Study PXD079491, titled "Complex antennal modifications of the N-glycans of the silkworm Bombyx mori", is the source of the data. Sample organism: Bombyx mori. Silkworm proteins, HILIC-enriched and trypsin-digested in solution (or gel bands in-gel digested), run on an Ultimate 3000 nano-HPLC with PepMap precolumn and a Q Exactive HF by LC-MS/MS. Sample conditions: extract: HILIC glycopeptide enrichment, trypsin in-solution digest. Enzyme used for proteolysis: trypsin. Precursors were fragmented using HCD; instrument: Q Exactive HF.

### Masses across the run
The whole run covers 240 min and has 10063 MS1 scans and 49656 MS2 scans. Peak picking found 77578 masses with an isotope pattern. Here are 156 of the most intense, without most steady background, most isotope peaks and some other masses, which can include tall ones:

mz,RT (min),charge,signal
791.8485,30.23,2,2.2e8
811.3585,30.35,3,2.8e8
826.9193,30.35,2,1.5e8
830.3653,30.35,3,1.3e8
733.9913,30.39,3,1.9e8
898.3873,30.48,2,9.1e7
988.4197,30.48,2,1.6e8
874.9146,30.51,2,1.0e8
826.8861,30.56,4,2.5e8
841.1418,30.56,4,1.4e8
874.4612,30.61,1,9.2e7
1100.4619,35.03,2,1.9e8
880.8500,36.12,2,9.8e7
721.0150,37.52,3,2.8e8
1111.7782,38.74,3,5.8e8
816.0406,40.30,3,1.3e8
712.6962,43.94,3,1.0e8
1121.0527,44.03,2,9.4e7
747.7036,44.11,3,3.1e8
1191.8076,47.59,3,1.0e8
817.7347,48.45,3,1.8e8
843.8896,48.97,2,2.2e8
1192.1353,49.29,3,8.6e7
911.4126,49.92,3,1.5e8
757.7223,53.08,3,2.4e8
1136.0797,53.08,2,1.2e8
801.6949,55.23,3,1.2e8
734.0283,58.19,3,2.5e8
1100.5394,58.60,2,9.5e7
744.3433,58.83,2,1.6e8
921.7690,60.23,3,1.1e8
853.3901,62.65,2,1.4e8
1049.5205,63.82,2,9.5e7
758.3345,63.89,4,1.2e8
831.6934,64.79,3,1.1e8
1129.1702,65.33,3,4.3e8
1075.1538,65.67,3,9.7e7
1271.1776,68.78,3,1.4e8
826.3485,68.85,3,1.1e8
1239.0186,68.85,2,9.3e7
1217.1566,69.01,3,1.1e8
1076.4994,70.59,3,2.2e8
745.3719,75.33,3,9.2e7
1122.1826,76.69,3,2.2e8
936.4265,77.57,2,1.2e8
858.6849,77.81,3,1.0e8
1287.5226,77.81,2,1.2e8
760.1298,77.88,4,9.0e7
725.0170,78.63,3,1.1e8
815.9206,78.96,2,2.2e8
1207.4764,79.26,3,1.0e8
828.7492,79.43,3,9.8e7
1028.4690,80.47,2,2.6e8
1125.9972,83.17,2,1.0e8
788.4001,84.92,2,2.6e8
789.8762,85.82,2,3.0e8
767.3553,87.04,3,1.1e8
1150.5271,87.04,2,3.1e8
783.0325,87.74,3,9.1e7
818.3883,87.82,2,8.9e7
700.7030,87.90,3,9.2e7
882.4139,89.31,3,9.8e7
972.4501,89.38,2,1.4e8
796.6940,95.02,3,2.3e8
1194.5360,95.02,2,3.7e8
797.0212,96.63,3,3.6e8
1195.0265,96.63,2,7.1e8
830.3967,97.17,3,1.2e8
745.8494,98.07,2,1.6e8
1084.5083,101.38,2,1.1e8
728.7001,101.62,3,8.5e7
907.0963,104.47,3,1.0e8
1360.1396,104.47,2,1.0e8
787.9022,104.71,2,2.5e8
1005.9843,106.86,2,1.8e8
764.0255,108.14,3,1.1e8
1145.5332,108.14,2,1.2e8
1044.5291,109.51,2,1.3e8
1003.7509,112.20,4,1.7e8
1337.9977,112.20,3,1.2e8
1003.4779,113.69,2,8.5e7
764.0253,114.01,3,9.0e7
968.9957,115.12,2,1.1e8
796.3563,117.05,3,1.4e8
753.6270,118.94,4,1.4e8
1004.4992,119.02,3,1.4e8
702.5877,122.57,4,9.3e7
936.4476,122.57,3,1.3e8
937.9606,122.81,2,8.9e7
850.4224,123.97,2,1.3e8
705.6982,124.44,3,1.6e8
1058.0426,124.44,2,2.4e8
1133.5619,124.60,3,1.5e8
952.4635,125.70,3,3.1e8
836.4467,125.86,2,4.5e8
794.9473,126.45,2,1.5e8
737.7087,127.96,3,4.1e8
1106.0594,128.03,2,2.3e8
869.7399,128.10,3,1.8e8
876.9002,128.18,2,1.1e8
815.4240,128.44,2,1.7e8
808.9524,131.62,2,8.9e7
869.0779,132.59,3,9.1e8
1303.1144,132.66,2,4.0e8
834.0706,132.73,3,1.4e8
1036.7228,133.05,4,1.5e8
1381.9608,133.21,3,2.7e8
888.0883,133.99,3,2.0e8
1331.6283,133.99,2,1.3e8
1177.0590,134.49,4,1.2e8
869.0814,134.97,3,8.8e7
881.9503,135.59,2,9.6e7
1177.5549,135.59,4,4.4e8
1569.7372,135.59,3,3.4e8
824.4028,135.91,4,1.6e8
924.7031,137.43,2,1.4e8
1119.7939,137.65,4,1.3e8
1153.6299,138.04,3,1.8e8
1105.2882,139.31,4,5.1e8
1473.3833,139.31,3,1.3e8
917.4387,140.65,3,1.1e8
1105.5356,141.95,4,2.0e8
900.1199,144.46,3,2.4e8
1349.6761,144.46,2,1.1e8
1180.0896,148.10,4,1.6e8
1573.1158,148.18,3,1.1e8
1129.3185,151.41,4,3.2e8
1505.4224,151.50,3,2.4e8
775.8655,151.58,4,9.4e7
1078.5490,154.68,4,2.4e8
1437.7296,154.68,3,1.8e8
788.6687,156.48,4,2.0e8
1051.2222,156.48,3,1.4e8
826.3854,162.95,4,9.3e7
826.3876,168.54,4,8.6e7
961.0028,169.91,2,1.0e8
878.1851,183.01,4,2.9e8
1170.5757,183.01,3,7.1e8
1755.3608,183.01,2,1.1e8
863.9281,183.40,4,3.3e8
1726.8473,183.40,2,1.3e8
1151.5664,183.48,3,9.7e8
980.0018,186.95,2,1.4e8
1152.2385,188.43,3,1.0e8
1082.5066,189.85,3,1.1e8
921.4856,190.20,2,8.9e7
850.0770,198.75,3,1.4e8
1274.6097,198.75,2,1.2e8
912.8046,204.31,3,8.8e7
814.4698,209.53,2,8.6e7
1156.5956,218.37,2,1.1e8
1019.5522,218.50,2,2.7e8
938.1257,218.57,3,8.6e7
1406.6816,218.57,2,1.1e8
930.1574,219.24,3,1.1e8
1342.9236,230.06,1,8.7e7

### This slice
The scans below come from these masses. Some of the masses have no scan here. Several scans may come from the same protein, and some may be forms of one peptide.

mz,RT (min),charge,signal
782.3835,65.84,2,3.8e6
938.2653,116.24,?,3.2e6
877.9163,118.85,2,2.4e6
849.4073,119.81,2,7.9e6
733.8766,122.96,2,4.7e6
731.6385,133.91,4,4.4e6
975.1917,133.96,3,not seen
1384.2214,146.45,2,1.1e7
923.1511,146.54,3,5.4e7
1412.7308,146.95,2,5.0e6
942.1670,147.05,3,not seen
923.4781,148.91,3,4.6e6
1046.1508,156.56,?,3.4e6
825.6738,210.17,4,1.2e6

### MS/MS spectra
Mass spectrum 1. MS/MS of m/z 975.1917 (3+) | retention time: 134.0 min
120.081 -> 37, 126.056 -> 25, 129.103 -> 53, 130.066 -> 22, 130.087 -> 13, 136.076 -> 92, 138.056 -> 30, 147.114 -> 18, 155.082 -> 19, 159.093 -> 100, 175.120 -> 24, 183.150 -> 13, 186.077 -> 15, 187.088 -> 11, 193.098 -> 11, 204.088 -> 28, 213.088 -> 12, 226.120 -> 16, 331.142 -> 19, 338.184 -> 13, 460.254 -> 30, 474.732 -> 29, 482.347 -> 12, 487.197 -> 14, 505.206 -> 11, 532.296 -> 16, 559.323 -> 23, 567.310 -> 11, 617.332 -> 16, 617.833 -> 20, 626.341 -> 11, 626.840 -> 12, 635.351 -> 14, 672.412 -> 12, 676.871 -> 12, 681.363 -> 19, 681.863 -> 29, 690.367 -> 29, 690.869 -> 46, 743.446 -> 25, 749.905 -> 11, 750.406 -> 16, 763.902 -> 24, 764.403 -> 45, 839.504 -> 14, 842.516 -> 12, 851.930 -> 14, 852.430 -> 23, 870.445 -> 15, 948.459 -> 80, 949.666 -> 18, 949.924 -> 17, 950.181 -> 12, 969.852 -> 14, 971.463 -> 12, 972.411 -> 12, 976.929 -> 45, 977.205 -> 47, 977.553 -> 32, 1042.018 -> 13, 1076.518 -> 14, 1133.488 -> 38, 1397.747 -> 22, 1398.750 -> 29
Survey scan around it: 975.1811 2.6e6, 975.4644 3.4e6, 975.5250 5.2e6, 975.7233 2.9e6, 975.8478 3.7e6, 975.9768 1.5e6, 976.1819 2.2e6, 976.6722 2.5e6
Peptide call: RVIIWGNHSSTQFPDASNAVAIVGGAQK (probable)
From: Malate dehydrogenase (692952, A0A8R2C7F7)
Peak labels:
120.081 -> 37 (immonium F), 126.056 -> 25 (none), 129.103 -> 53 (y1-H2O), 130.066 -> 22 (none), 130.087 -> 13 (y1-NH3), 136.076 -> 92 (none), 138.056 -> 30 (none), 147.114 -> 18 (y1), 155.082 -> 19 (none), 159.093 -> 100 (immonium W), 175.120 -> 24 (none), 183.150 -> 13 (none), 186.077 -> 15 (none), 187.088 -> 11 (none), 193.098 -> 11 (none), 204.088 -> 28 (none), 213.088 -> 12 (none), 226.120 -> 16 (none), 331.142 -> 19 (none), 338.184 -> 13 (none), 460.254 -> 30 (y5), 474.732 -> 29 (none), 482.347 -> 12 (b4), 487.197 -> 14 (none), 505.206 -> 11 (none), 532.296 -> 16 (b9++), 559.323 -> 23 (y6), 567.310 -> 11 (none), 617.332 -> 16 (b11-H2O++), 617.833 -> 20 (b11-H2O++ isotope), 626.341 -> 11 (b11++), 626.840 -> 12 (b11++ isotope), 635.351 -> 14 (none), 672.412 -> 12 (y7), 676.871 -> 12 (none), 681.363 -> 19 (b12-H2O++), 681.863 -> 29 (b12-H2O++ isotope), 690.367 -> 29 (b12++), 690.869 -> 46 (y15-NH3++), 743.446 -> 25 (y8), 749.905 -> 11 (none), 750.406 -> 16 (none), 763.902 -> 24 (b13++), 764.403 -> 45 (y16-NH3++), 839.504 -> 14 (none), 842.516 -> 12 (y9), 851.930 -> 14 (none), 852.430 -> 23 (y25+++), 870.445 -> 15 (none), 948.459 -> 80 (none), 949.666 -> 18 (none), 949.924 -> 17 (none), 950.181 -> 12 (none), 969.852 -> 14 (none), 971.463 -> 12 (none), 972.411 -> 12 (none), 976.929 -> 45 (none), 977.205 -> 47 (none), 977.553 -> 32 (none), 1042.018 -> 13 (none), 1076.518 -> 14 (none), 1133.488 -> 38 (none), 1397.747 -> 22 (y15), 1398.750 -> 29 (y15 isotope)

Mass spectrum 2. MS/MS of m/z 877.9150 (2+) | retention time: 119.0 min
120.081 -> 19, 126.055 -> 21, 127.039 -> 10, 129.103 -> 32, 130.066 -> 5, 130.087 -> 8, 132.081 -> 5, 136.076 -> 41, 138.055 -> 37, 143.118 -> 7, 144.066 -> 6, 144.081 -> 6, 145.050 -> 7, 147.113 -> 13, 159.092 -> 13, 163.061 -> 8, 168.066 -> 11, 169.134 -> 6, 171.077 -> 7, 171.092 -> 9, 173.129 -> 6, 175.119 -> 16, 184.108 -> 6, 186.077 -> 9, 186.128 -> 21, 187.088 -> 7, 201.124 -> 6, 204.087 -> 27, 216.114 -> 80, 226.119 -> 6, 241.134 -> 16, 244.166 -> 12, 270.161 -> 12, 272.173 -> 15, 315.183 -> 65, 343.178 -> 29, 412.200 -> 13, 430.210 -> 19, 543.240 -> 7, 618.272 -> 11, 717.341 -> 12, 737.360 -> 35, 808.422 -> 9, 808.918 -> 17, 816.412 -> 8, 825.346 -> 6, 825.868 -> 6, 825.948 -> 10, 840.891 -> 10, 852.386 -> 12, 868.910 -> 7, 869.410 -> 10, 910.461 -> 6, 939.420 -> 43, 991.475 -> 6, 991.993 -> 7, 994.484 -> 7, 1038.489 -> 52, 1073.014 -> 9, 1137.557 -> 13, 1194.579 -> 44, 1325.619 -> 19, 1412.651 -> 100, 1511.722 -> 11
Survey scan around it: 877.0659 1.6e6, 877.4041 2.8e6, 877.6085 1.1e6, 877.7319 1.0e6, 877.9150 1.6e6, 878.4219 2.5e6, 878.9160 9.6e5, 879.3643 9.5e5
Peptide call: [+57.0215]-WVSMGVVSDGSYGTPR (probable)
From: Malate dehydrogenase (692952, A0A8R2C7F7)
Peak labels:
120.081 -> 19 (none), 126.055 -> 21 (none), 127.039 -> 10 (none), 129.103 -> 32 (none), 130.066 -> 5 (none), 130.087 -> 8 (none), 132.081 -> 5 (none), 136.076 -> 41 (immonium Y), 138.055 -> 37 (none), 143.118 -> 7 (none), 144.066 -> 6 (none), 144.081 -> 6 (none), 145.050 -> 7 (none), 147.113 -> 13 (none), 159.092 -> 13 (immonium W), 163.061 -> 8 (none), 168.066 -> 11 (none), 169.134 -> 6 (none), 171.077 -> 7 (none), 171.092 -> 9 (none), 173.129 -> 6 (none), 175.119 -> 16 (y1), 184.108 -> 6 (none), 186.077 -> 9 (none), 186.128 -> 21 (none), 187.088 -> 7 (none), 201.124 -> 6 (none), 204.087 -> 27 (none), 216.114 -> 80 (a1), 226.119 -> 6 (none), 241.134 -> 16 (none), 244.166 -> 12 (none), 270.161 -> 12 (none), 272.173 -> 15 (y2), 315.183 -> 65 (a2), 343.178 -> 29 (b2), 412.200 -> 13 (b3-H2O), 430.210 -> 19 (b3), 543.240 -> 7 (b4-H2O), 618.272 -> 11 (b5), 717.341 -> 12 (b6), 737.360 -> 35 (y7), 808.422 -> 9 (none), 808.918 -> 17 (none), 816.412 -> 8 (b7), 825.346 -> 6 (none), 825.868 -> 6 (none), 825.948 -> 10 (none), 840.891 -> 10 (none), 852.386 -> 12 (y8), 868.910 -> 7 (prec-H2O++), 869.410 -> 10 (prec-H2O++ isotope), 910.461 -> 6 (none), 939.420 -> 43 (y9), 991.475 -> 6 (none), 991.993 -> 7 (none), 994.484 -> 7 (none), 1038.489 -> 52 (y10), 1073.014 -> 9 (none), 1137.557 -> 13 (y11), 1194.579 -> 44 (y12), 1325.619 -> 19 (y13), 1412.651 -> 100 (y14), 1511.722 -> 11 (y15)

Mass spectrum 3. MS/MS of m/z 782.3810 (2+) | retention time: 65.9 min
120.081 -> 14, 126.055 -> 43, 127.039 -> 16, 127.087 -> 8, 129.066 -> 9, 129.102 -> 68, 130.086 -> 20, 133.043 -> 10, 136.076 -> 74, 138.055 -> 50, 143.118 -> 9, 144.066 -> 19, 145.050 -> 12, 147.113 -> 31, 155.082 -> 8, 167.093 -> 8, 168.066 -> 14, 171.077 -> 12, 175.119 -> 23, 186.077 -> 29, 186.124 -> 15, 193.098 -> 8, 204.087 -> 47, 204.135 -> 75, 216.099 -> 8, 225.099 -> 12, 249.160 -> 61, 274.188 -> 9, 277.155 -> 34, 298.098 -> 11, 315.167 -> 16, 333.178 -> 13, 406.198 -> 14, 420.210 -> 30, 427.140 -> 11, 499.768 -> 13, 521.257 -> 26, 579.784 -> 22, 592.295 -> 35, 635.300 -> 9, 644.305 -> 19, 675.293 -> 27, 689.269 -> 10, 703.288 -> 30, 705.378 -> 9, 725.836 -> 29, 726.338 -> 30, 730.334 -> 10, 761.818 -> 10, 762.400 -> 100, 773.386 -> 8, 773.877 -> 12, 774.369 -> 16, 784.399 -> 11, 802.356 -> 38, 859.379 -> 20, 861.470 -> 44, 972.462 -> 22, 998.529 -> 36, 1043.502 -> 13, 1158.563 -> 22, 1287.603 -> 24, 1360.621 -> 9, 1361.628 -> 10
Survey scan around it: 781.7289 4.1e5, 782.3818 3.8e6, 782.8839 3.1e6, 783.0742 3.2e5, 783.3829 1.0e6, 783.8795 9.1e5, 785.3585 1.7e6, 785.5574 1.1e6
Peptide call: IYEC[+57.0215]HVGIATSEGK (secure)
From: 1,4-alpha-glucan branching enzyme (A0A8R2GAR6)
Peak labels:
120.081 -> 14 (none), 126.055 -> 43 (none), 127.039 -> 16 (none), 127.087 -> 8 (none), 129.066 -> 9 (none), 129.102 -> 68 (y1-H2O), 130.086 -> 20 (y1-NH3), 133.043 -> 10 (immonium C(cam)), 136.076 -> 74 (immonium Y), 138.055 -> 50 (none), 143.118 -> 9 (none), 144.066 -> 19 (none), 145.050 -> 12 (none), 147.113 -> 31 (y1), 155.082 -> 8 (none), 167.093 -> 8 (none), 168.066 -> 14 (none), 171.077 -> 12 (none), 175.119 -> 23 (none), 186.077 -> 29 (none), 186.124 -> 15 (y2-H2O), 193.098 -> 8 (none), 204.087 -> 47 (none), 204.135 -> 75 (y2), 216.099 -> 8 (none), 225.099 -> 12 (none), 249.160 -> 61 (a2), 274.188 -> 9 (none), 277.155 -> 34 (b2), 298.098 -> 11 (internal-C[+57.0215]H), 315.167 -> 16 (y3-H2O), 333.178 -> 13 (y3), 406.198 -> 14 (b3), 420.210 -> 30 (y4), 427.140 -> 11 (internal-EC[+57.0215]H), 499.768 -> 13 (y10++), 521.257 -> 26 (y5), 579.784 -> 22 (y11++), 592.295 -> 35 (y6), 635.300 -> 9 (y12-H2O++), 644.305 -> 19 (y12++), 675.293 -> 27 (a5), 689.269 -> 10 (none), 703.288 -> 30 (b5), 705.378 -> 9 (y7), 725.836 -> 29 (y13++), 726.338 -> 30 (y13++ isotope), 730.334 -> 10 (none), 761.818 -> 10 (none), 762.400 -> 100 (y8), 773.386 -> 8 (none), 773.877 -> 12 (none), 774.369 -> 16 (none), 784.399 -> 11 (none), 802.356 -> 38 (b6), 859.379 -> 20 (b7), 861.470 -> 44 (y9), 972.462 -> 22 (b8), 998.529 -> 36 (y10), 1043.502 -> 13 (b9), 1158.563 -> 22 (y11), 1287.603 -> 24 (y12), 1360.621 -> 9 (b12), 1361.628 -> 10 (b12 isotope)

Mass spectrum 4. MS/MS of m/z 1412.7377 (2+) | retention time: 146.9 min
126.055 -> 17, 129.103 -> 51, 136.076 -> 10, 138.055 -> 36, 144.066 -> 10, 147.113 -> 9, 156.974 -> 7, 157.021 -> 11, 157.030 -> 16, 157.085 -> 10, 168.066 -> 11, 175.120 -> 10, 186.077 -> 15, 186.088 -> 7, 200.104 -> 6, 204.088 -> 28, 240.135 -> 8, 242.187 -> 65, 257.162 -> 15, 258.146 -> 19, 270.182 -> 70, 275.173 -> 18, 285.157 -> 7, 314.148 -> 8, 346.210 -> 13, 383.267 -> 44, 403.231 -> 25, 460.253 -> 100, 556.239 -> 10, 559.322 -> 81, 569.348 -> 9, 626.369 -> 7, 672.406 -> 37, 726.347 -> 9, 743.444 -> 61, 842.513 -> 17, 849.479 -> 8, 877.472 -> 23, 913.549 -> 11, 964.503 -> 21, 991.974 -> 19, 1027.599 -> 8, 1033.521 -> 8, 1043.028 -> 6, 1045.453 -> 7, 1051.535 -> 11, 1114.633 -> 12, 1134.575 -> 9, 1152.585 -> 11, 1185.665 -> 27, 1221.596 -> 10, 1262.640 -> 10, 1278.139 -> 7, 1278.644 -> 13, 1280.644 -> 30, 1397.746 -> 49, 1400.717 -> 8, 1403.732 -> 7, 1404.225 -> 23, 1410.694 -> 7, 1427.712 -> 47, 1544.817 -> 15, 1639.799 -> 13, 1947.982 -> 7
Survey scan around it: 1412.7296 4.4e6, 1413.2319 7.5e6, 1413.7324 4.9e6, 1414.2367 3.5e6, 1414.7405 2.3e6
Relative to scan 1, the neutral mass is about 99.09 Da lighter. Recurring here: scan 1's y1, y5, y6, y7, y8, y9 and y15.
Peptide call: [+57.0215]-VIIWGNHSSTQFPDASNAVAIVGGAQK (favoured)
From: Malate dehydrogenase (692952, A0A8R2C7F7), if the peptide is right
Peak labels:
126.055 -> 17 (none), 129.103 -> 51 (a1), 136.076 -> 10 (none), 138.055 -> 36 (none), 144.066 -> 10 (none), 147.113 -> 9 (y1), 156.974 -> 7 (none), 157.021 -> 11 (none), 157.030 -> 16 (none), 157.085 -> 10 (none), 168.066 -> 11 (none), 175.120 -> 10 (none), 186.077 -> 15 (none), 186.088 -> 7 (internal-NA), 200.104 -> 6 (internal-AQ), 204.088 -> 28 (none), 240.135 -> 8 (none), 242.187 -> 65 (a2), 257.162 -> 15 (y2-H2O), 258.146 -> 19 (y2-NH3), 270.182 -> 70 (b2), 275.173 -> 18 (y2), 285.157 -> 7 (internal-NAV), 314.148 -> 8 (internal-GGAQ), 346.210 -> 13 (y3), 383.267 -> 44 (b3), 403.231 -> 25 (y4), 460.253 -> 100 (y5), 556.239 -> 10 (internal-PDASNA), 559.322 -> 81 (y6), 569.348 -> 9 (b4), 626.369 -> 7 (b5), 672.406 -> 37 (y7), 726.347 -> 9 (none), 743.444 -> 61 (y8), 842.513 -> 17 (y9), 849.479 -> 8 (a7), 877.472 -> 23 (b7), 913.549 -> 11 (y10), 964.503 -> 21 (b8), 991.974 -> 19 (b18++), 1027.599 -> 8 (y11), 1033.521 -> 8 (b9-H2O), 1043.028 -> 6 (y21++), 1045.453 -> 7 (none), 1051.535 -> 11 (b9), 1114.633 -> 12 (y12), 1134.575 -> 9 (b10-H2O), 1152.585 -> 11 (b10), 1185.665 -> 27 (y13), 1221.596 -> 10 (y24++), 1262.640 -> 10 (b11-H2O), 1278.139 -> 7 (y25++), 1278.644 -> 13 (y25++ isotope), 1280.644 -> 30 (b11), 1397.746 -> 49 (y15), 1400.717 -> 8 (none), 1403.732 -> 7 (prec-H2O++), 1404.225 -> 23 (prec-NH3++), 1410.694 -> 7 (b12-NH3), 1427.712 -> 47 (b12), 1544.817 -> 15 (y16), 1639.799 -> 13 (b14), 1947.982 -> 7 (y20)

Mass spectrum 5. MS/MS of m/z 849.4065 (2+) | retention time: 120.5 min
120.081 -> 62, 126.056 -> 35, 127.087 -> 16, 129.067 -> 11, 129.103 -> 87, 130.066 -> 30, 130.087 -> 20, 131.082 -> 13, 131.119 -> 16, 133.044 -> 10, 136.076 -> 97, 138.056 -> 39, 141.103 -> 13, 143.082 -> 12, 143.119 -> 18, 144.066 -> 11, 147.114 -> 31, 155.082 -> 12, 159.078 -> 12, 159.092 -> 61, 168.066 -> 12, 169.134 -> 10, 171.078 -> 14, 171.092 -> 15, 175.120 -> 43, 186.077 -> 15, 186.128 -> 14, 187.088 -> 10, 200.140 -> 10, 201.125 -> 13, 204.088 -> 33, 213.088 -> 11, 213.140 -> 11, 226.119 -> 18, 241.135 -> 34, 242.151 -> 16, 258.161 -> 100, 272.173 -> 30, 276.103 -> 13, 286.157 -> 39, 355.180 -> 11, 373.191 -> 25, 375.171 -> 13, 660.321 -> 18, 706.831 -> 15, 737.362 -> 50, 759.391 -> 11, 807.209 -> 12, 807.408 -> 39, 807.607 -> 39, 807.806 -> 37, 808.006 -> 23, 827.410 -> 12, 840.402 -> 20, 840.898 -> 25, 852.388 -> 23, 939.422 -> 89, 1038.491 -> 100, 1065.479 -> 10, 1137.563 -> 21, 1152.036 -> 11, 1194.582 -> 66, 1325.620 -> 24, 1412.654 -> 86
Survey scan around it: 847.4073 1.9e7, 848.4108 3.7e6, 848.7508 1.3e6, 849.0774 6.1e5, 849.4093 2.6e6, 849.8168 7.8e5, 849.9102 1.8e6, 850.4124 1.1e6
Compared with scan 2, the neutral mass is about 57.02 Da lighter. The peaks in common include scan 2's y7, y8, y9, y10, y11, y12, y13 and y14. Moved by the same mass: that scan's b2 to 286.157, b3 to 373.191, b6 to 660.321, b7 to 759.391.
Peptide call: WVSMGVVSDGSYGTPR (secure)
From: Malate dehydrogenase (692952, A0A8R2C7F7)
Peak labels:
120.081 -> 62 (none), 126.056 -> 35 (none), 127.087 -> 16 (none), 129.067 -> 11 (none), 129.103 -> 87 (none), 130.066 -> 30 (none), 130.087 -> 20 (none), 131.082 -> 13 (internal-GT-CO), 131.119 -> 16 (none), 133.044 -> 10 (none), 136.076 -> 97 (immonium Y), 138.056 -> 39 (none), 141.103 -> 13 (none), 143.082 -> 12 (none), 143.119 -> 18 (none), 144.066 -> 11 (none), 147.114 -> 31 (none), 155.082 -> 12 (none), 159.078 -> 12 (internal-GT), 159.092 -> 61 (immonium W), 168.066 -> 12 (none), 169.134 -> 10 (none), 171.078 -> 14 (none), 171.092 -> 15 (none), 175.120 -> 43 (y1), 186.077 -> 15 (none), 186.128 -> 14 (none), 187.088 -> 10 (none), 200.140 -> 10 (none), 201.125 -> 13 (none), 204.088 -> 33 (none), 213.088 -> 11 (none), 213.140 -> 11 (none), 226.119 -> 18 (none), 241.135 -> 34 (none), 242.151 -> 16 (none), 258.161 -> 100 (a2), 272.173 -> 30 (y2), 276.103 -> 13 (internal-SMG), 286.157 -> 39 (b2), 355.180 -> 11 (b3-H2O), 373.191 -> 25 (b3), 375.171 -> 13 (internal-VSMG), 660.321 -> 18 (b6), 706.831 -> 15 (y14++), 737.362 -> 50 (y7), 759.391 -> 11 (b7), 807.209 -> 12 (none), 807.408 -> 39 (none), 807.607 -> 39 (none), 807.806 -> 37 (none), 808.006 -> 23 (none), 827.410 -> 12 (none), 840.402 -> 20 (prec-H2O++), 840.898 -> 25 (prec-NH3++), 852.388 -> 23 (y8), 939.422 -> 89 (y9), 1038.491 -> 100 (y10), 1065.479 -> 10 (none), 1137.563 -> 21 (y11), 1152.036 -> 11 (none), 1194.582 -> 66 (y12), 1325.620 -> 24 (y13), 1412.654 -> 86 (y14)

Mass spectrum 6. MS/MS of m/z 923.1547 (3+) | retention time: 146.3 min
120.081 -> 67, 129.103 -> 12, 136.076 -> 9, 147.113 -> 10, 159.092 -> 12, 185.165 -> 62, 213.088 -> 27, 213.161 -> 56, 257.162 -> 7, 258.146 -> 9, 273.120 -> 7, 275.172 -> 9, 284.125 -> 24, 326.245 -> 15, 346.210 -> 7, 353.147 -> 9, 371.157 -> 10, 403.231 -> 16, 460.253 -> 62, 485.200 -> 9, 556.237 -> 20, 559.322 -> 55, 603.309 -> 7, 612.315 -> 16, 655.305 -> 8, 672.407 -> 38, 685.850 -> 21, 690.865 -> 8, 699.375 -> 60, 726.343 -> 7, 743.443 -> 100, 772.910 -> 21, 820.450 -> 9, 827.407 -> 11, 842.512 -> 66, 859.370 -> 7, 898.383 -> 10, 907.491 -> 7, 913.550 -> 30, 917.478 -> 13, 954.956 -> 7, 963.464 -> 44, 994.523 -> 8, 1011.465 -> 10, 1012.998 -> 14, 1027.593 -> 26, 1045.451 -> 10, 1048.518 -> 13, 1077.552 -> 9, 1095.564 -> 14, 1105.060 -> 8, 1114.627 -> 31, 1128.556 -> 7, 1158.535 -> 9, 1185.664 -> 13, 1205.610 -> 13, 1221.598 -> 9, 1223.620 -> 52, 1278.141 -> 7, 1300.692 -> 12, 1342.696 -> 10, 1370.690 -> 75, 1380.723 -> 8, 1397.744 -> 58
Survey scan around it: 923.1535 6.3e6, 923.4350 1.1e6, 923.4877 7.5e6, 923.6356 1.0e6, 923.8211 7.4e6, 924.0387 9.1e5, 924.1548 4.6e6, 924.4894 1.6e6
Compared with scan 1, the neutral mass is about 156.11 Da lighter. Recurring here: scan 1's y1, y5, y6, y7, y8, y9 and y15. Shifted by that mass, divided by the ion's charge: scan 1's b4 to 326.245 (b3 here), b12++ to 612.315 (b11++ here), b13++ to 685.850 (b12++ here).
Peptide call: VIIWGNHSSTQFPDASNAVAIVGGAQK (secure)
From: Malate dehydrogenase (692952, A0A8R2C7F7)
Peak labels:
120.081 -> 67 (immonium F), 129.103 -> 12 (y1-H2O), 136.076 -> 9 (none), 147.113 -> 10 (y1), 159.092 -> 12 (immonium W), 185.165 -> 62 (a2), 213.088 -> 27 (internal-PD), 213.161 -> 56 (b2), 257.162 -> 7 (y2-H2O), 258.146 -> 9 (y2-NH3), 273.120 -> 7 (internal-ASN), 275.172 -> 9 (y2), 284.125 -> 24 (internal-PDA), 326.245 -> 15 (b3), 346.210 -> 7 (y3), 353.147 -> 9 (none), 371.157 -> 10 (internal-PDAS), 403.231 -> 16 (y4), 460.253 -> 62 (y5), 485.200 -> 9 (internal-PDASN), 556.237 -> 20 (internal-PDASNA), 559.322 -> 55 (y6), 603.309 -> 7 (b11-H2O++), 612.315 -> 16 (b11++), 655.305 -> 8 (none), 672.407 -> 38 (y7), 685.850 -> 21 (b12++), 690.865 -> 8 (y15-NH3++), 699.375 -> 60 (y15++), 726.343 -> 7 (none), 743.443 -> 100 (y8), 772.910 -> 21 (y16++), 820.450 -> 9 (b7), 827.407 -> 11 (b15++), 842.512 -> 66 (y9), 859.370 -> 7 (none), 898.383 -> 10 (none), 907.491 -> 7 (none), 913.550 -> 30 (y10), 917.478 -> 13 (prec-NH3+++), 954.956 -> 7 (b18-NH3++), 963.464 -> 44 (b18++), 994.523 -> 8 (b9), 1011.465 -> 10 (none), 1012.998 -> 14 (b19++), 1027.593 -> 26 (y11), 1045.451 -> 10 (none), 1048.518 -> 13 (b20++), 1077.552 -> 9 (b10-H2O), 1095.564 -> 14 (b10), 1105.060 -> 8 (b21++), 1114.627 -> 31 (y12), 1128.556 -> 7 (y23++), 1158.535 -> 9 (none), 1185.664 -> 13 (y13), 1205.610 -> 13 (b11-H2O), 1221.598 -> 9 (y24++), 1223.620 -> 52 (b11), 1278.141 -> 7 (y25++), 1300.692 -> 12 (y14), 1342.696 -> 10 (a12), 1370.690 -> 75 (b12), 1380.723 -> 8 (y15-NH3), 1397.744 -> 58 (y15)

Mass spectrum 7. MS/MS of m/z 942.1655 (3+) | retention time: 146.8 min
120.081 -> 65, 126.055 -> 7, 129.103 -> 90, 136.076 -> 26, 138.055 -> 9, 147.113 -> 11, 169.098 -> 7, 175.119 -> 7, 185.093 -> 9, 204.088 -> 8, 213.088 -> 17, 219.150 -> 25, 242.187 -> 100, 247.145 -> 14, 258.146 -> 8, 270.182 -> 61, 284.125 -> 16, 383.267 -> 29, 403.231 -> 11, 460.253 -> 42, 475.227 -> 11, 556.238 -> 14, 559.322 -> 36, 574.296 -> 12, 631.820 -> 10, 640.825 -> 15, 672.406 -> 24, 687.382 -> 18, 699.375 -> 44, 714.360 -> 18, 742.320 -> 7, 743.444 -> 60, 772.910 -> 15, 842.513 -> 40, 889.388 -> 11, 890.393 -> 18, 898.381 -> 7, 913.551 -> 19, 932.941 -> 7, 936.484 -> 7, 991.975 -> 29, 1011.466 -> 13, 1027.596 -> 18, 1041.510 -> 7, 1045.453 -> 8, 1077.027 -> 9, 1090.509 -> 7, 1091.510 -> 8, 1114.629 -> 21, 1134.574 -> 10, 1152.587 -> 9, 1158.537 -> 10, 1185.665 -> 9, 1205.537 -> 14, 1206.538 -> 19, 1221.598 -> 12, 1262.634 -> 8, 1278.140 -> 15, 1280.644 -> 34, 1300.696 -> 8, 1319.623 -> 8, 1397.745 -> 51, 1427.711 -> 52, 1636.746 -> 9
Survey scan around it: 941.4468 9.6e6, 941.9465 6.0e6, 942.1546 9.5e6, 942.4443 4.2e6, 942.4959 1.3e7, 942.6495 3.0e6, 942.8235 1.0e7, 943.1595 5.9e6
Peptide call: [+57.0215]-VIIWGNHSSTQFPDASNAVAIVGGAQK (outside chance)
From: Malate dehydrogenase (692952, A0A8R2C7F7), if the peptide is right
Peak labels:
120.081 -> 65 (immonium F), 126.055 -> 7 (none), 129.103 -> 90 (a1), 136.076 -> 26 (none), 138.055 -> 9 (none), 147.113 -> 11 (y1), 169.098 -> 7 (none), 175.119 -> 7 (none), 185.093 -> 9 (internal-PD-CO), 204.088 -> 8 (none), 213.088 -> 17 (internal-PD), 219.150 -> 25 (none), 242.187 -> 100 (a2), 247.145 -> 14 (none), 258.146 -> 8 (y2-NH3), 270.182 -> 61 (b2), 284.125 -> 16 (internal-PDA), 383.267 -> 29 (b3), 403.231 -> 11 (y4), 460.253 -> 42 (y5), 475.227 -> 11 (none), 556.238 -> 14 (internal-PDASNA), 559.322 -> 36 (y6), 574.296 -> 12 (none), 631.820 -> 10 (b11-H2O++), 640.825 -> 15 (b11++), 672.406 -> 24 (y7), 687.382 -> 18 (none), 699.375 -> 44 (y15++), 714.360 -> 18 (b12++), 742.320 -> 7 (none), 743.444 -> 60 (y8), 772.910 -> 15 (y16++), 842.513 -> 40 (y9), 889.388 -> 11 (none), 890.393 -> 18 (none), 898.381 -> 7 (none), 913.551 -> 19 (y10), 932.941 -> 7 (none), 936.484 -> 7 (prec-NH3+++), 991.975 -> 29 (b18++), 1011.466 -> 13 (none), 1027.596 -> 18 (y11), 1041.510 -> 7 (b19++), 1045.453 -> 8 (none), 1077.027 -> 9 (b20++), 1090.509 -> 7 (none), 1091.510 -> 8 (none), 1114.629 -> 21 (y12), 1134.574 -> 10 (b10-H2O), 1152.587 -> 9 (b10), 1158.537 -> 10 (none), 1185.665 -> 9 (y13), 1205.537 -> 14 (none), 1206.538 -> 19 (none), 1221.598 -> 12 (y24++), 1262.634 -> 8 (b11-H2O), 1278.140 -> 15 (y25++), 1280.644 -> 34 (b11), 1300.696 -> 8 (y14), 1319.623 -> 8 (none), 1397.745 -> 51 (y15), 1427.711 -> 52 (b12), 1636.746 -> 9 (none)

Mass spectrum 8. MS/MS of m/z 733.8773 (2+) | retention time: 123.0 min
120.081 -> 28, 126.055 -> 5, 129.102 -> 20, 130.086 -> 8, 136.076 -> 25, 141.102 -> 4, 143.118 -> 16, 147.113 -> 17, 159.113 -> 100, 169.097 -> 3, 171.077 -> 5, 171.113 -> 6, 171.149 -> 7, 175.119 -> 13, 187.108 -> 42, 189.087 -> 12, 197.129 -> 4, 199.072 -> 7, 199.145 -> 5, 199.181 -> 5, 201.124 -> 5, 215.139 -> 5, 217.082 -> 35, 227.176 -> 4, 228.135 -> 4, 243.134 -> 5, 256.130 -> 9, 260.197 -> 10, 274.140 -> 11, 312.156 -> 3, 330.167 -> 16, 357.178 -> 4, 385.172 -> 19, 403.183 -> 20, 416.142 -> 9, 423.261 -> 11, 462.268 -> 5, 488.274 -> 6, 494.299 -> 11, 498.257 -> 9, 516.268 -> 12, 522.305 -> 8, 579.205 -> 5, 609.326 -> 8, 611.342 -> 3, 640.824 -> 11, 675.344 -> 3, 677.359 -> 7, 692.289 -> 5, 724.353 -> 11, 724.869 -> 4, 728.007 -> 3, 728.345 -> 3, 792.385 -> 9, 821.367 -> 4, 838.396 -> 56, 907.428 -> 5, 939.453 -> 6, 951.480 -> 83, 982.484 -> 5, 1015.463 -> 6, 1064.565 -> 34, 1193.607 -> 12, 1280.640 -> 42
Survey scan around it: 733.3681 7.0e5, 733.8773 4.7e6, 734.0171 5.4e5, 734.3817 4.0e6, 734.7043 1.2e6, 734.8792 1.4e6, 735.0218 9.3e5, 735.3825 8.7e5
Peptide call: SVSEIINDDAYLK (secure)
From: Malate dehydrogenase (692952, A0A8R2C7F7)
Peak labels:
120.081 -> 28 (none), 126.055 -> 5 (none), 129.102 -> 20 (y1-H2O), 130.086 -> 8 (y1-NH3), 136.076 -> 25 (immonium Y), 141.102 -> 4 (none), 143.118 -> 16 (none), 147.113 -> 17 (y1), 159.113 -> 100 (a2), 169.097 -> 3 (b2-H2O), 171.077 -> 5 (none), 171.113 -> 6 (none), 171.149 -> 7 (none), 175.119 -> 13 (none), 187.108 -> 42 (b2), 189.087 -> 12 (internal-SE-CO), 197.129 -> 4 (none), 199.072 -> 7 (internal-SE-H2O), 199.145 -> 5 (none), 199.181 -> 5 (internal-II-CO), 201.124 -> 5 (none), 215.139 -> 5 (internal-EI-CO), 217.082 -> 35 (internal-SE), 227.176 -> 4 (internal-II), 228.135 -> 4 (internal-IN), 243.134 -> 5 (internal-EI), 256.130 -> 9 (b3-H2O), 260.197 -> 10 (y2), 274.140 -> 11 (b3), 312.156 -> 3 (internal-SEI-H2O), 330.167 -> 16 (internal-SEI), 357.178 -> 4 (none), 385.172 -> 19 (b4-H2O), 403.183 -> 20 (b4), 416.142 -> 9 (internal-NDDA), 423.261 -> 11 (y3), 462.268 -> 5 (none), 488.274 -> 6 (a5), 494.299 -> 11 (y4), 498.257 -> 9 (b5-H2O), 516.268 -> 12 (b5), 522.305 -> 8 (none), 579.205 -> 5 (none), 609.326 -> 8 (y5), 611.342 -> 3 (b6-H2O), 640.824 -> 11 (y11++), 675.344 -> 3 (none), 677.359 -> 7 (none), 692.289 -> 5 (none), 724.353 -> 11 (y6), 724.869 -> 4 (prec-H2O++), 728.007 -> 3 (none), 728.345 -> 3 (none), 792.385 -> 9 (none), 821.367 -> 4 (y7-NH3), 838.396 -> 56 (y7), 907.428 -> 5 (none), 939.453 -> 6 (none), 951.480 -> 83 (y8), 982.484 -> 5 (none), 1015.463 -> 6 (none), 1064.565 -> 34 (y9), 1193.607 -> 12 (y10), 1280.640 -> 42 (y11)

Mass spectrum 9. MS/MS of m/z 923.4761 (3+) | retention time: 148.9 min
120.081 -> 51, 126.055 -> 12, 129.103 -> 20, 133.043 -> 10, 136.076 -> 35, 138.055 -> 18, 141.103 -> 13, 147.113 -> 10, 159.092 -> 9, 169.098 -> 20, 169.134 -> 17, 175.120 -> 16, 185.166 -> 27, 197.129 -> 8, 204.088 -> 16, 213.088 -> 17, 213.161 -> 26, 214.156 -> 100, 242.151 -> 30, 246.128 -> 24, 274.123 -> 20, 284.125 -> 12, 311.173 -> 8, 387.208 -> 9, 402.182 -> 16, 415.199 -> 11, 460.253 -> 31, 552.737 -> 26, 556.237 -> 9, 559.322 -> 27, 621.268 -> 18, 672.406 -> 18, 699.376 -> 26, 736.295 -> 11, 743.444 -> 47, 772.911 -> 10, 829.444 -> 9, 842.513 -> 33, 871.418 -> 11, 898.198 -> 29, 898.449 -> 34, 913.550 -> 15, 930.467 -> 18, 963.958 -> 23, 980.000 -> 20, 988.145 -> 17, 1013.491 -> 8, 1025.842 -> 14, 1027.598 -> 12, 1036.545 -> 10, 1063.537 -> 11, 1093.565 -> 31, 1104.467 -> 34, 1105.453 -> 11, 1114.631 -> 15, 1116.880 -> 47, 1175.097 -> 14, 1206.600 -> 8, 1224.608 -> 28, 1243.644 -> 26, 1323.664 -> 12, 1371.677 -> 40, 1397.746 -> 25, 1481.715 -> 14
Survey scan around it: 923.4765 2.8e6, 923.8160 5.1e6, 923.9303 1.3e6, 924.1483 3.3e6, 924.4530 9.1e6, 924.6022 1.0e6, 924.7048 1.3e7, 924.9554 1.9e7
Against scan 6, this peptide measures about 0.96 Da heavier. Recurring here: scan 6's y8, y9, y10, y11, y12, y15, y15++ and y16++. Shifted by that mass, divided by the ion's charge: that scan's b11 to 1224.608, b12 to 1371.677, b18++ to 963.958, b19++ to 1013.491.
Peptide call: VIIWGN[+0.9840]HSSTQFPDASNAVAIVGGAQK (uncertain); else VIIWGNHSSTQ[+0.9840]FPDASNAVAIVGGAQK (outside chance)
From: Malate dehydrogenase (692952, A0A8R2C7F7), if the peptide is right
Peak labels (best match):
120.081 -> 51 (immonium F), 126.055 -> 12 (none), 129.103 -> 20 (y1-H2O), 133.043 -> 10 (none), 136.076 -> 35 (none), 138.055 -> 18 (none), 141.103 -> 13 (none), 147.113 -> 10 (y1), 159.092 -> 9 (immonium W), 169.098 -> 20 (none), 169.134 -> 17 (none), 175.120 -> 16 (none), 185.166 -> 27 (a2), 197.129 -> 8 (none), 204.088 -> 16 (none), 213.088 -> 17 (none), 213.161 -> 26 (b2), 214.156 -> 100 (none), 242.151 -> 30 (internal-AVA), 246.128 -> 24 (none), 274.123 -> 20 (none), 284.125 -> 12 (internal-PDA), 311.173 -> 8 (none), 387.208 -> 9 (none), 402.182 -> 16 (none), 415.199 -> 11 (none), 460.253 -> 31 (y5), 552.737 -> 26 (none), 556.237 -> 9 (internal-PDASNA), 559.322 -> 27 (y6), 621.268 -> 18 (none), 672.406 -> 18 (y7), 699.376 -> 26 (y15++), 736.295 -> 11 (none), 743.444 -> 47 (y8), 772.911 -> 10 (y16++), 829.444 -> 9 (none), 842.513 -> 33 (y9), 871.418 -> 11 (b16++), 898.198 -> 29 (none), 898.449 -> 34 (none), 913.550 -> 15 (y10), 930.467 -> 18 (none), 963.958 -> 23 (b18++), 980.000 -> 20 (none), 988.145 -> 17 (none), 1013.491 -> 8 (b19++), 1025.842 -> 14 (none), 1027.598 -> 12 (y11), 1036.545 -> 10 (none), 1063.537 -> 11 (none), 1093.565 -> 31 (none), 1104.467 -> 34 (none), 1105.453 -> 11 (none), 1114.631 -> 15 (y12), 1116.880 -> 47 (none), 1175.097 -> 14 (none), 1206.600 -> 8 (b11-H2O), 1224.608 -> 28 (b11), 1243.644 -> 26 (none), 1323.664 -> 12 (none), 1371.677 -> 40 (b12), 1397.746 -> 25 (y15), 1481.715 -> 14 (none)

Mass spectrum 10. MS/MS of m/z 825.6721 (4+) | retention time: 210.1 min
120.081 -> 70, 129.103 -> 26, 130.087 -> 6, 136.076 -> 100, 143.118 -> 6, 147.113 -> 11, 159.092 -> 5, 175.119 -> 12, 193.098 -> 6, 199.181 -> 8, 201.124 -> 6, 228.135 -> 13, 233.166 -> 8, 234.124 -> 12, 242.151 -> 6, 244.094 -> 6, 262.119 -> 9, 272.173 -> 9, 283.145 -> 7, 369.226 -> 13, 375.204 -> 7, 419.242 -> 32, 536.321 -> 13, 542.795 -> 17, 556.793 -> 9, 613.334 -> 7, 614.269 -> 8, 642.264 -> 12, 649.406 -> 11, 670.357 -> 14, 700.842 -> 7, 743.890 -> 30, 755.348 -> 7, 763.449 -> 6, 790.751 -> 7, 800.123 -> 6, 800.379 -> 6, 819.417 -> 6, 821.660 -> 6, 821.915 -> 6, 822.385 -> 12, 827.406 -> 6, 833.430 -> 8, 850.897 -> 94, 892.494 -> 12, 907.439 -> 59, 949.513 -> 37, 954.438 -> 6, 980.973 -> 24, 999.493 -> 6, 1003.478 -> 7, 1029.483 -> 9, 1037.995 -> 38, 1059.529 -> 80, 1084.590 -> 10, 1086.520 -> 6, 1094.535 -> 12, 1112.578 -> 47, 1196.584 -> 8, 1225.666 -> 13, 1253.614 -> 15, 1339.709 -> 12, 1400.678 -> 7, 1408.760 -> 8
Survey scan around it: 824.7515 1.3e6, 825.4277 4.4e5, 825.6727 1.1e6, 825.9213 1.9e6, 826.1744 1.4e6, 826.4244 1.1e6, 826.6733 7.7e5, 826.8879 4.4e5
Peptide call: LITHALGGEGYLNFIGNEFGHPEWLDFPR (secure)
From: 1,4-alpha-glucan branching enzyme (A0A8R2GAR6)
Peak labels:
120.081 -> 70 (immonium F), 129.103 -> 26 (none), 130.087 -> 6 (none), 136.076 -> 100 (immonium Y), 143.118 -> 6 (none), 147.113 -> 11 (none), 159.092 -> 5 (immonium W), 175.119 -> 12 (y1), 193.098 -> 6 (none), 199.181 -> 8 (a2), 201.124 -> 6 (none), 228.135 -> 13 (internal-LN), 233.166 -> 8 (none), 234.124 -> 12 (internal-NF-CO), 242.151 -> 6 (internal-ALG), 244.094 -> 6 (internal-NE), 262.119 -> 9 (internal-NF), 272.173 -> 9 (y2), 283.145 -> 7 (none), 369.226 -> 13 (none), 375.204 -> 7 (internal-LNF), 419.242 -> 32 (y3), 536.321 -> 13 (b5), 542.795 -> 17 (none), 556.793 -> 9 (b11++), 613.334 -> 7 (b12++), 614.269 -> 8 (none), 642.264 -> 12 (none), 649.406 -> 11 (b6), 670.357 -> 14 (b13++), 700.842 -> 7 (y11++), 743.890 -> 30 (b14++), 755.348 -> 7 (none), 763.449 -> 6 (b8), 790.751 -> 7 (none), 800.123 -> 6 (none), 800.379 -> 6 (none), 819.417 -> 6 (none), 821.660 -> 6 (none), 821.915 -> 6 (none), 822.385 -> 12 (y13++), 827.406 -> 6 (none), 833.430 -> 8 (y6), 850.897 -> 94 (y14++), 892.494 -> 12 (b9), 907.439 -> 59 (y15++), 949.513 -> 37 (b10), 954.438 -> 6 (none), 980.973 -> 24 (y16++), 999.493 -> 6 (none), 1003.478 -> 7 (none), 1029.483 -> 9 (y17-NH3++), 1037.995 -> 38 (y17++), 1059.529 -> 80 (y8), 1084.590 -> 10 (none), 1086.520 -> 6 (none), 1094.535 -> 12 (y18++), 1112.578 -> 47 (b11), 1196.584 -> 8 (y9), 1225.666 -> 13 (b12), 1253.614 -> 15 (y10), 1339.709 -> 12 (b13), 1400.678 -> 7 (y11), 1408.760 -> 8 (none)

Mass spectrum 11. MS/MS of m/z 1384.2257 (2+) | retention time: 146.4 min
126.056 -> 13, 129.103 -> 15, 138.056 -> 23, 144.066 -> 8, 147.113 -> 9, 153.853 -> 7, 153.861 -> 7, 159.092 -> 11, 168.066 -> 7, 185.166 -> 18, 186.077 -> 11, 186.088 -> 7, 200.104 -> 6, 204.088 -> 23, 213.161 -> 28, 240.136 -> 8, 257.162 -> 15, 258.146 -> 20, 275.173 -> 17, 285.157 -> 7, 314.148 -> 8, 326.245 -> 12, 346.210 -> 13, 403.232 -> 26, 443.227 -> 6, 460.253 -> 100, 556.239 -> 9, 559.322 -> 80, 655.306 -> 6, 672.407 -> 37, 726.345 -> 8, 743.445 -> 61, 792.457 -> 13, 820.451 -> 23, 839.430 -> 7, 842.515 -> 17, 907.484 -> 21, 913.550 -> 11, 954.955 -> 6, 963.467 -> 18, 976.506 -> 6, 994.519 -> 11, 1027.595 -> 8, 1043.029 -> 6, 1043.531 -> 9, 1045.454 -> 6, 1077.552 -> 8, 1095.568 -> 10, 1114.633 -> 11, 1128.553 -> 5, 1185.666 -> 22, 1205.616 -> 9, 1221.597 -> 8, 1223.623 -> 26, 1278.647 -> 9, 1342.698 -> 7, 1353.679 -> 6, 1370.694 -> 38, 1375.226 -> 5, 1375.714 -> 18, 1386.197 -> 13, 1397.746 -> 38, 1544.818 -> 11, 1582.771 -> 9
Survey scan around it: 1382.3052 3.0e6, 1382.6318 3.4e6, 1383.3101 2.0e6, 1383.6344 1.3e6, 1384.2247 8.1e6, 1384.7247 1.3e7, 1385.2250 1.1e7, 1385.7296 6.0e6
The same neutral mass as scan 6, in a different charge state and at about the same time. Shared peaks include scan 6's y9, y10, y11, y12, y13, y15, y23++ and y24++.
Peptide call: VIIWGNHSSTQFPDASNAVAIVGGAQK (secure)
From: Malate dehydrogenase (692952, A0A8R2C7F7)
Peak labels:
126.056 -> 13 (none), 129.103 -> 15 (y1-H2O), 138.056 -> 23 (none), 144.066 -> 8 (none), 147.113 -> 9 (y1), 153.853 -> 7 (none), 153.861 -> 7 (none), 159.092 -> 11 (immonium W), 168.066 -> 7 (none), 185.166 -> 18 (a2), 186.077 -> 11 (none), 186.088 -> 7 (internal-NA), 200.104 -> 6 (internal-AQ), 204.088 -> 23 (none), 213.161 -> 28 (b2), 240.136 -> 8 (none), 257.162 -> 15 (y2-H2O), 258.146 -> 20 (y2-NH3), 275.173 -> 17 (y2), 285.157 -> 7 (internal-NAV), 314.148 -> 8 (internal-GGAQ), 326.245 -> 12 (b3), 346.210 -> 13 (y3), 403.232 -> 26 (y4), 443.227 -> 6 (y5-NH3), 460.253 -> 100 (y5), 556.239 -> 9 (internal-PDASNA), 559.322 -> 80 (y6), 655.306 -> 6 (none), 672.407 -> 37 (y7), 726.345 -> 8 (none), 743.445 -> 61 (y8), 792.457 -> 13 (a7), 820.451 -> 23 (b7), 839.430 -> 7 (none), 842.515 -> 17 (y9), 907.484 -> 21 (b8), 913.550 -> 11 (y10), 954.955 -> 6 (b18-NH3++), 963.467 -> 18 (b18++), 976.506 -> 6 (b9-H2O), 994.519 -> 11 (b9), 1027.595 -> 8 (y11), 1043.029 -> 6 (y21++), 1043.531 -> 9 (y21++ isotope), 1045.454 -> 6 (none), 1077.552 -> 8 (b10-H2O), 1095.568 -> 10 (b10), 1114.633 -> 11 (y12), 1128.553 -> 5 (y23++), 1185.666 -> 22 (y13), 1205.616 -> 9 (b11-H2O), 1221.597 -> 8 (y24++), 1223.623 -> 26 (b11), 1278.647 -> 9 (none), 1342.698 -> 7 (a12), 1353.679 -> 6 (none), 1370.694 -> 38 (b12), 1375.226 -> 5 (none), 1375.714 -> 18 (prec-NH3++), 1386.197 -> 13 (none), 1397.746 -> 38 (y15), 1544.818 -> 11 (y16), 1582.771 -> 9 (b14)

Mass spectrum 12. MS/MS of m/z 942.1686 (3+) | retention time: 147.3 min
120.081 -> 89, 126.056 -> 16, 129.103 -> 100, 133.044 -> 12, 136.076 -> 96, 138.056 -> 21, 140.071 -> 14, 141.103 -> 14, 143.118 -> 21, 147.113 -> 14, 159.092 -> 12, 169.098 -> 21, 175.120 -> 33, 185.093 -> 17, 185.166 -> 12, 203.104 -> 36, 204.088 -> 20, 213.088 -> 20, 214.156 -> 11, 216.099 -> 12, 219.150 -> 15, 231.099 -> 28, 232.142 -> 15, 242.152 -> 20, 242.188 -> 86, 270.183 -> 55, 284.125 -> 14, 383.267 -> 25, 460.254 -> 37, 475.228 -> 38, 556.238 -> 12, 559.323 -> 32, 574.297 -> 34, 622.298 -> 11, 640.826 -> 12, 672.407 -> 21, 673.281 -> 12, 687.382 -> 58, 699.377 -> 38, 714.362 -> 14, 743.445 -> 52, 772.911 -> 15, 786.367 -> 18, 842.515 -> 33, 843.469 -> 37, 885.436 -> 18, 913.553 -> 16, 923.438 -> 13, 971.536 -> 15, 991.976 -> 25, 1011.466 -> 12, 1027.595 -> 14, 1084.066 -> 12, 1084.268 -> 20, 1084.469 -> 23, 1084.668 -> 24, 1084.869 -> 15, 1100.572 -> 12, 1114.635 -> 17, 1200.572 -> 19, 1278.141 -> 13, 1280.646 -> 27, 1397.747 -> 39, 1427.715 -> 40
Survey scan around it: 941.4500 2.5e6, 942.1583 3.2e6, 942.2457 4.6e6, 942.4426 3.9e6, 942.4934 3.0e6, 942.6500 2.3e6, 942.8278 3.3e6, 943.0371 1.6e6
Peptide call: [+57.0215]-VIIWGNHSSTQFPDASNAVAIVGGAQK (uncertain)
From: Malate dehydrogenase (692952, A0A8R2C7F7), if the peptide is right
Peak labels:
120.081 -> 89 (immonium F), 126.056 -> 16 (none), 129.103 -> 100 (a1), 133.044 -> 12 (none), 136.076 -> 96 (none), 138.056 -> 21 (none), 140.071 -> 14 (none), 141.103 -> 14 (none), 143.118 -> 21 (none), 147.113 -> 14 (y1), 159.092 -> 12 (immonium W), 169.098 -> 21 (none), 175.120 -> 33 (none), 185.093 -> 17 (internal-PD-CO), 185.166 -> 12 (none), 203.104 -> 36 (none), 204.088 -> 20 (none), 213.088 -> 20 (internal-PD), 214.156 -> 11 (none), 216.099 -> 12 (none), 219.150 -> 15 (none), 231.099 -> 28 (none), 232.142 -> 15 (none), 242.152 -> 20 (internal-AVA), 242.188 -> 86 (a2), 270.183 -> 55 (b2), 284.125 -> 14 (internal-PDA), 383.267 -> 25 (b3), 460.254 -> 37 (y5), 475.228 -> 38 (none), 556.238 -> 12 (internal-PDASNA), 559.323 -> 32 (y6), 574.297 -> 34 (none), 622.298 -> 11 (none), 640.826 -> 12 (b11++), 672.407 -> 21 (y7), 673.281 -> 12 (none), 687.382 -> 58 (none), 699.377 -> 38 (y15++), 714.362 -> 14 (b12++), 743.445 -> 52 (y8), 772.911 -> 15 (y16++), 786.367 -> 18 (none), 842.515 -> 33 (y9), 843.469 -> 37 (none), 885.436 -> 18 (none), 913.553 -> 16 (y10), 923.438 -> 13 (none), 971.536 -> 15 (none), 991.976 -> 25 (b18++), 1011.466 -> 12 (none), 1027.595 -> 14 (y11), 1084.066 -> 12 (none), 1084.268 -> 20 (none), 1084.469 -> 23 (none), 1084.668 -> 24 (none), 1084.869 -> 15 (none), 1100.572 -> 12 (none), 1114.635 -> 17 (y12), 1200.572 -> 19 (none), 1278.141 -> 13 (y25++), 1280.646 -> 27 (b11), 1397.747 -> 39 (y15), 1427.715 -> 40 (b12)

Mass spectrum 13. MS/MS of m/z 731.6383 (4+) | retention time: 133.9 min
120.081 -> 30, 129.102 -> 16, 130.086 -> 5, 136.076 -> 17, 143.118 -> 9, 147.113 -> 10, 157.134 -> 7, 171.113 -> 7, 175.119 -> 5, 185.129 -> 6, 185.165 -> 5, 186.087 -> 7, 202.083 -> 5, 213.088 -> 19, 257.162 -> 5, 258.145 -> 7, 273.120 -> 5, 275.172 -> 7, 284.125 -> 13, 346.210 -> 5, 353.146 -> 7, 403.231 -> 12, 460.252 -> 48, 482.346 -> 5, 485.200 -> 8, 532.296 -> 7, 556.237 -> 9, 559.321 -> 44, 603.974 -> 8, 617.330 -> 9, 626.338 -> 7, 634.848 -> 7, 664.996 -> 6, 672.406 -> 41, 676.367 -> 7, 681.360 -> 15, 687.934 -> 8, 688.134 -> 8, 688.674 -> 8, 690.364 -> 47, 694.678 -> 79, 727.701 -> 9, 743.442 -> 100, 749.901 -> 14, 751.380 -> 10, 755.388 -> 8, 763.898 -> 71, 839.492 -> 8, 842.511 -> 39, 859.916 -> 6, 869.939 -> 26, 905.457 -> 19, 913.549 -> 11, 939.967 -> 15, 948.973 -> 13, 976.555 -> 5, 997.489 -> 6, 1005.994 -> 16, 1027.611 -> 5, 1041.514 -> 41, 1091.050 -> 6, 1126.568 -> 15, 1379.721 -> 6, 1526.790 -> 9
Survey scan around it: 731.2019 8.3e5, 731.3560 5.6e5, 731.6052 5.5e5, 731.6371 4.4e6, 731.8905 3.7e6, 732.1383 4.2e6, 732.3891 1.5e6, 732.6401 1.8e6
The same neutral mass as scan 1, in a different charge state and at about the same time. Shared peaks include that scan's b12++, b13++, y1, y5, y6, y7, y8 and y9.
Peptide call: RVIIWGNHSSTQFPDASNAVAIVGGAQK (secure)
From: Malate dehydrogenase (692952, A0A8R2C7F7)
Peak labels:
120.081 -> 30 (b2-NH3++), 129.102 -> 16 (y1-H2O), 130.086 -> 5 (y1-NH3), 136.076 -> 17 (none), 143.118 -> 9 (internal-AV-CO), 147.113 -> 10 (y1), 157.134 -> 7 (internal-AI-CO), 171.113 -> 7 (internal-AV), 175.119 -> 5 (none), 185.129 -> 6 (internal-AI), 185.165 -> 5 (none), 186.087 -> 7 (internal-NA), 202.083 -> 5 (internal-SN), 213.088 -> 19 (internal-PD), 257.162 -> 5 (y2-H2O), 258.145 -> 7 (y2-NH3), 273.120 -> 5 (internal-ASN), 275.172 -> 7 (y2), 284.125 -> 13 (internal-PDA), 346.210 -> 5 (y3), 353.146 -> 7 (none), 403.231 -> 12 (y4), 460.252 -> 48 (y5), 482.346 -> 5 (b4), 485.200 -> 8 (internal-PDASN), 532.296 -> 7 (b9++), 556.237 -> 9 (internal-PDASNA), 559.321 -> 44 (y6), 603.974 -> 8 (b16+++), 617.330 -> 9 (b11-H2O++), 626.338 -> 7 (b11++), 634.848 -> 7 (none), 664.996 -> 6 (none), 672.406 -> 41 (y7), 676.367 -> 7 (none), 681.360 -> 15 (b12-H2O++), 687.934 -> 8 (none), 688.134 -> 8 (none), 688.674 -> 8 (none), 690.364 -> 47 (b12++), 694.678 -> 79 (b19+++), 727.701 -> 9 (b20+++), 743.442 -> 100 (y8), 749.901 -> 14 (none), 751.380 -> 10 (b21+++), 755.388 -> 8 (b13-NH3++), 763.898 -> 71 (b13++), 839.492 -> 8 (b7), 842.511 -> 39 (y9), 859.916 -> 6 (none), 869.939 -> 26 (b15++), 905.457 -> 19 (b16++), 913.549 -> 11 (y10), 939.967 -> 15 (b17-H2O++), 948.973 -> 13 (b17++), 976.555 -> 5 (b8), 997.489 -> 6 (b18-NH3++), 1005.994 -> 16 (b18++), 1027.611 -> 5 (none), 1041.514 -> 41 (b19++), 1091.050 -> 6 (b20++), 1126.568 -> 15 (b21++), 1379.721 -> 6 (b12), 1526.790 -> 9 (b13)

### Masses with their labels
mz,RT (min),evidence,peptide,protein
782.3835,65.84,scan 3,IYEC[+57.0215]HVGIATSEGK,"1,4-alpha-glucan branching enzyme (A0A8R2GAR6)"
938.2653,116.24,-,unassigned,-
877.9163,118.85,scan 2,[+57.0215]-WVSMGVVSDGSYGTPR,Malate dehydrogenase (A0A8R2C7F7)
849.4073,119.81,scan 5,WVSMGVVSDGSYGTPR,Malate dehydrogenase (A0A8R2C7F7)
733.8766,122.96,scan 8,SVSEIINDDAYLK,Malate dehydrogenase (A0A8R2C7F7)
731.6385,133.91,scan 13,RVIIWGNHSSTQFPDASNAVAIVGGAQK,Malate dehydrogenase (A0A8R2C7F7)
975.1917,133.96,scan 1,RVIIWGNHSSTQFPDASNAVAIVGGAQK,Malate dehydrogenase (A0A8R2C7F7)
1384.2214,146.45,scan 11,VIIWGNHSSTQFPDASNAVAIVGGAQK,Malate dehydrogenase (A0A8R2C7F7)
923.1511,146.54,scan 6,VIIWGNHSSTQFPDASNAVAIVGGAQK,Malate dehydrogenase (A0A8R2C7F7)
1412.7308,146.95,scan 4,[+57.0215]-VIIWGNHSSTQFPDASNAVAIVGGAQK (uncertain),"Malate dehydrogenase (A0A8R2C7F7), if the peptide is right"
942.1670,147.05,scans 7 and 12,[+57.0215]-VIIWGNHSSTQFPDASNAVAIVGGAQK (only a guess),"Malate dehydrogenase (A0A8R2C7F7), if the peptide is right"
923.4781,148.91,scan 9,VIIWGN[+0.9840]HSSTQFPDASNAVAIVGGAQK (uncertain),"Malate dehydrogenase (A0A8R2C7F7), if the peptide is right"
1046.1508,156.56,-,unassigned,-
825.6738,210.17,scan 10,LITHALGGEGYLNFIGNEFGHPEWLDFPR,"1,4-alpha-glucan branching enzyme (A0A8R2GAR6)"

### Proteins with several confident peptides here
- Scans 1, 2, 5, 6, 8, 11 and 13: 4 peptides of Malate dehydrogenase (692952, A0A8R2C7F7). These scans cover residues 203-243 and 288-303 of its 354 residues. Scans 4, 7, 9 and 12 may belong here too.
- Scans 3 and 10: 2 peptides of 1,4-alpha-glucan branching enzyme (A0A8R2GAR6). These scans cover residues 184-197 and 510-538 of its 684 residues.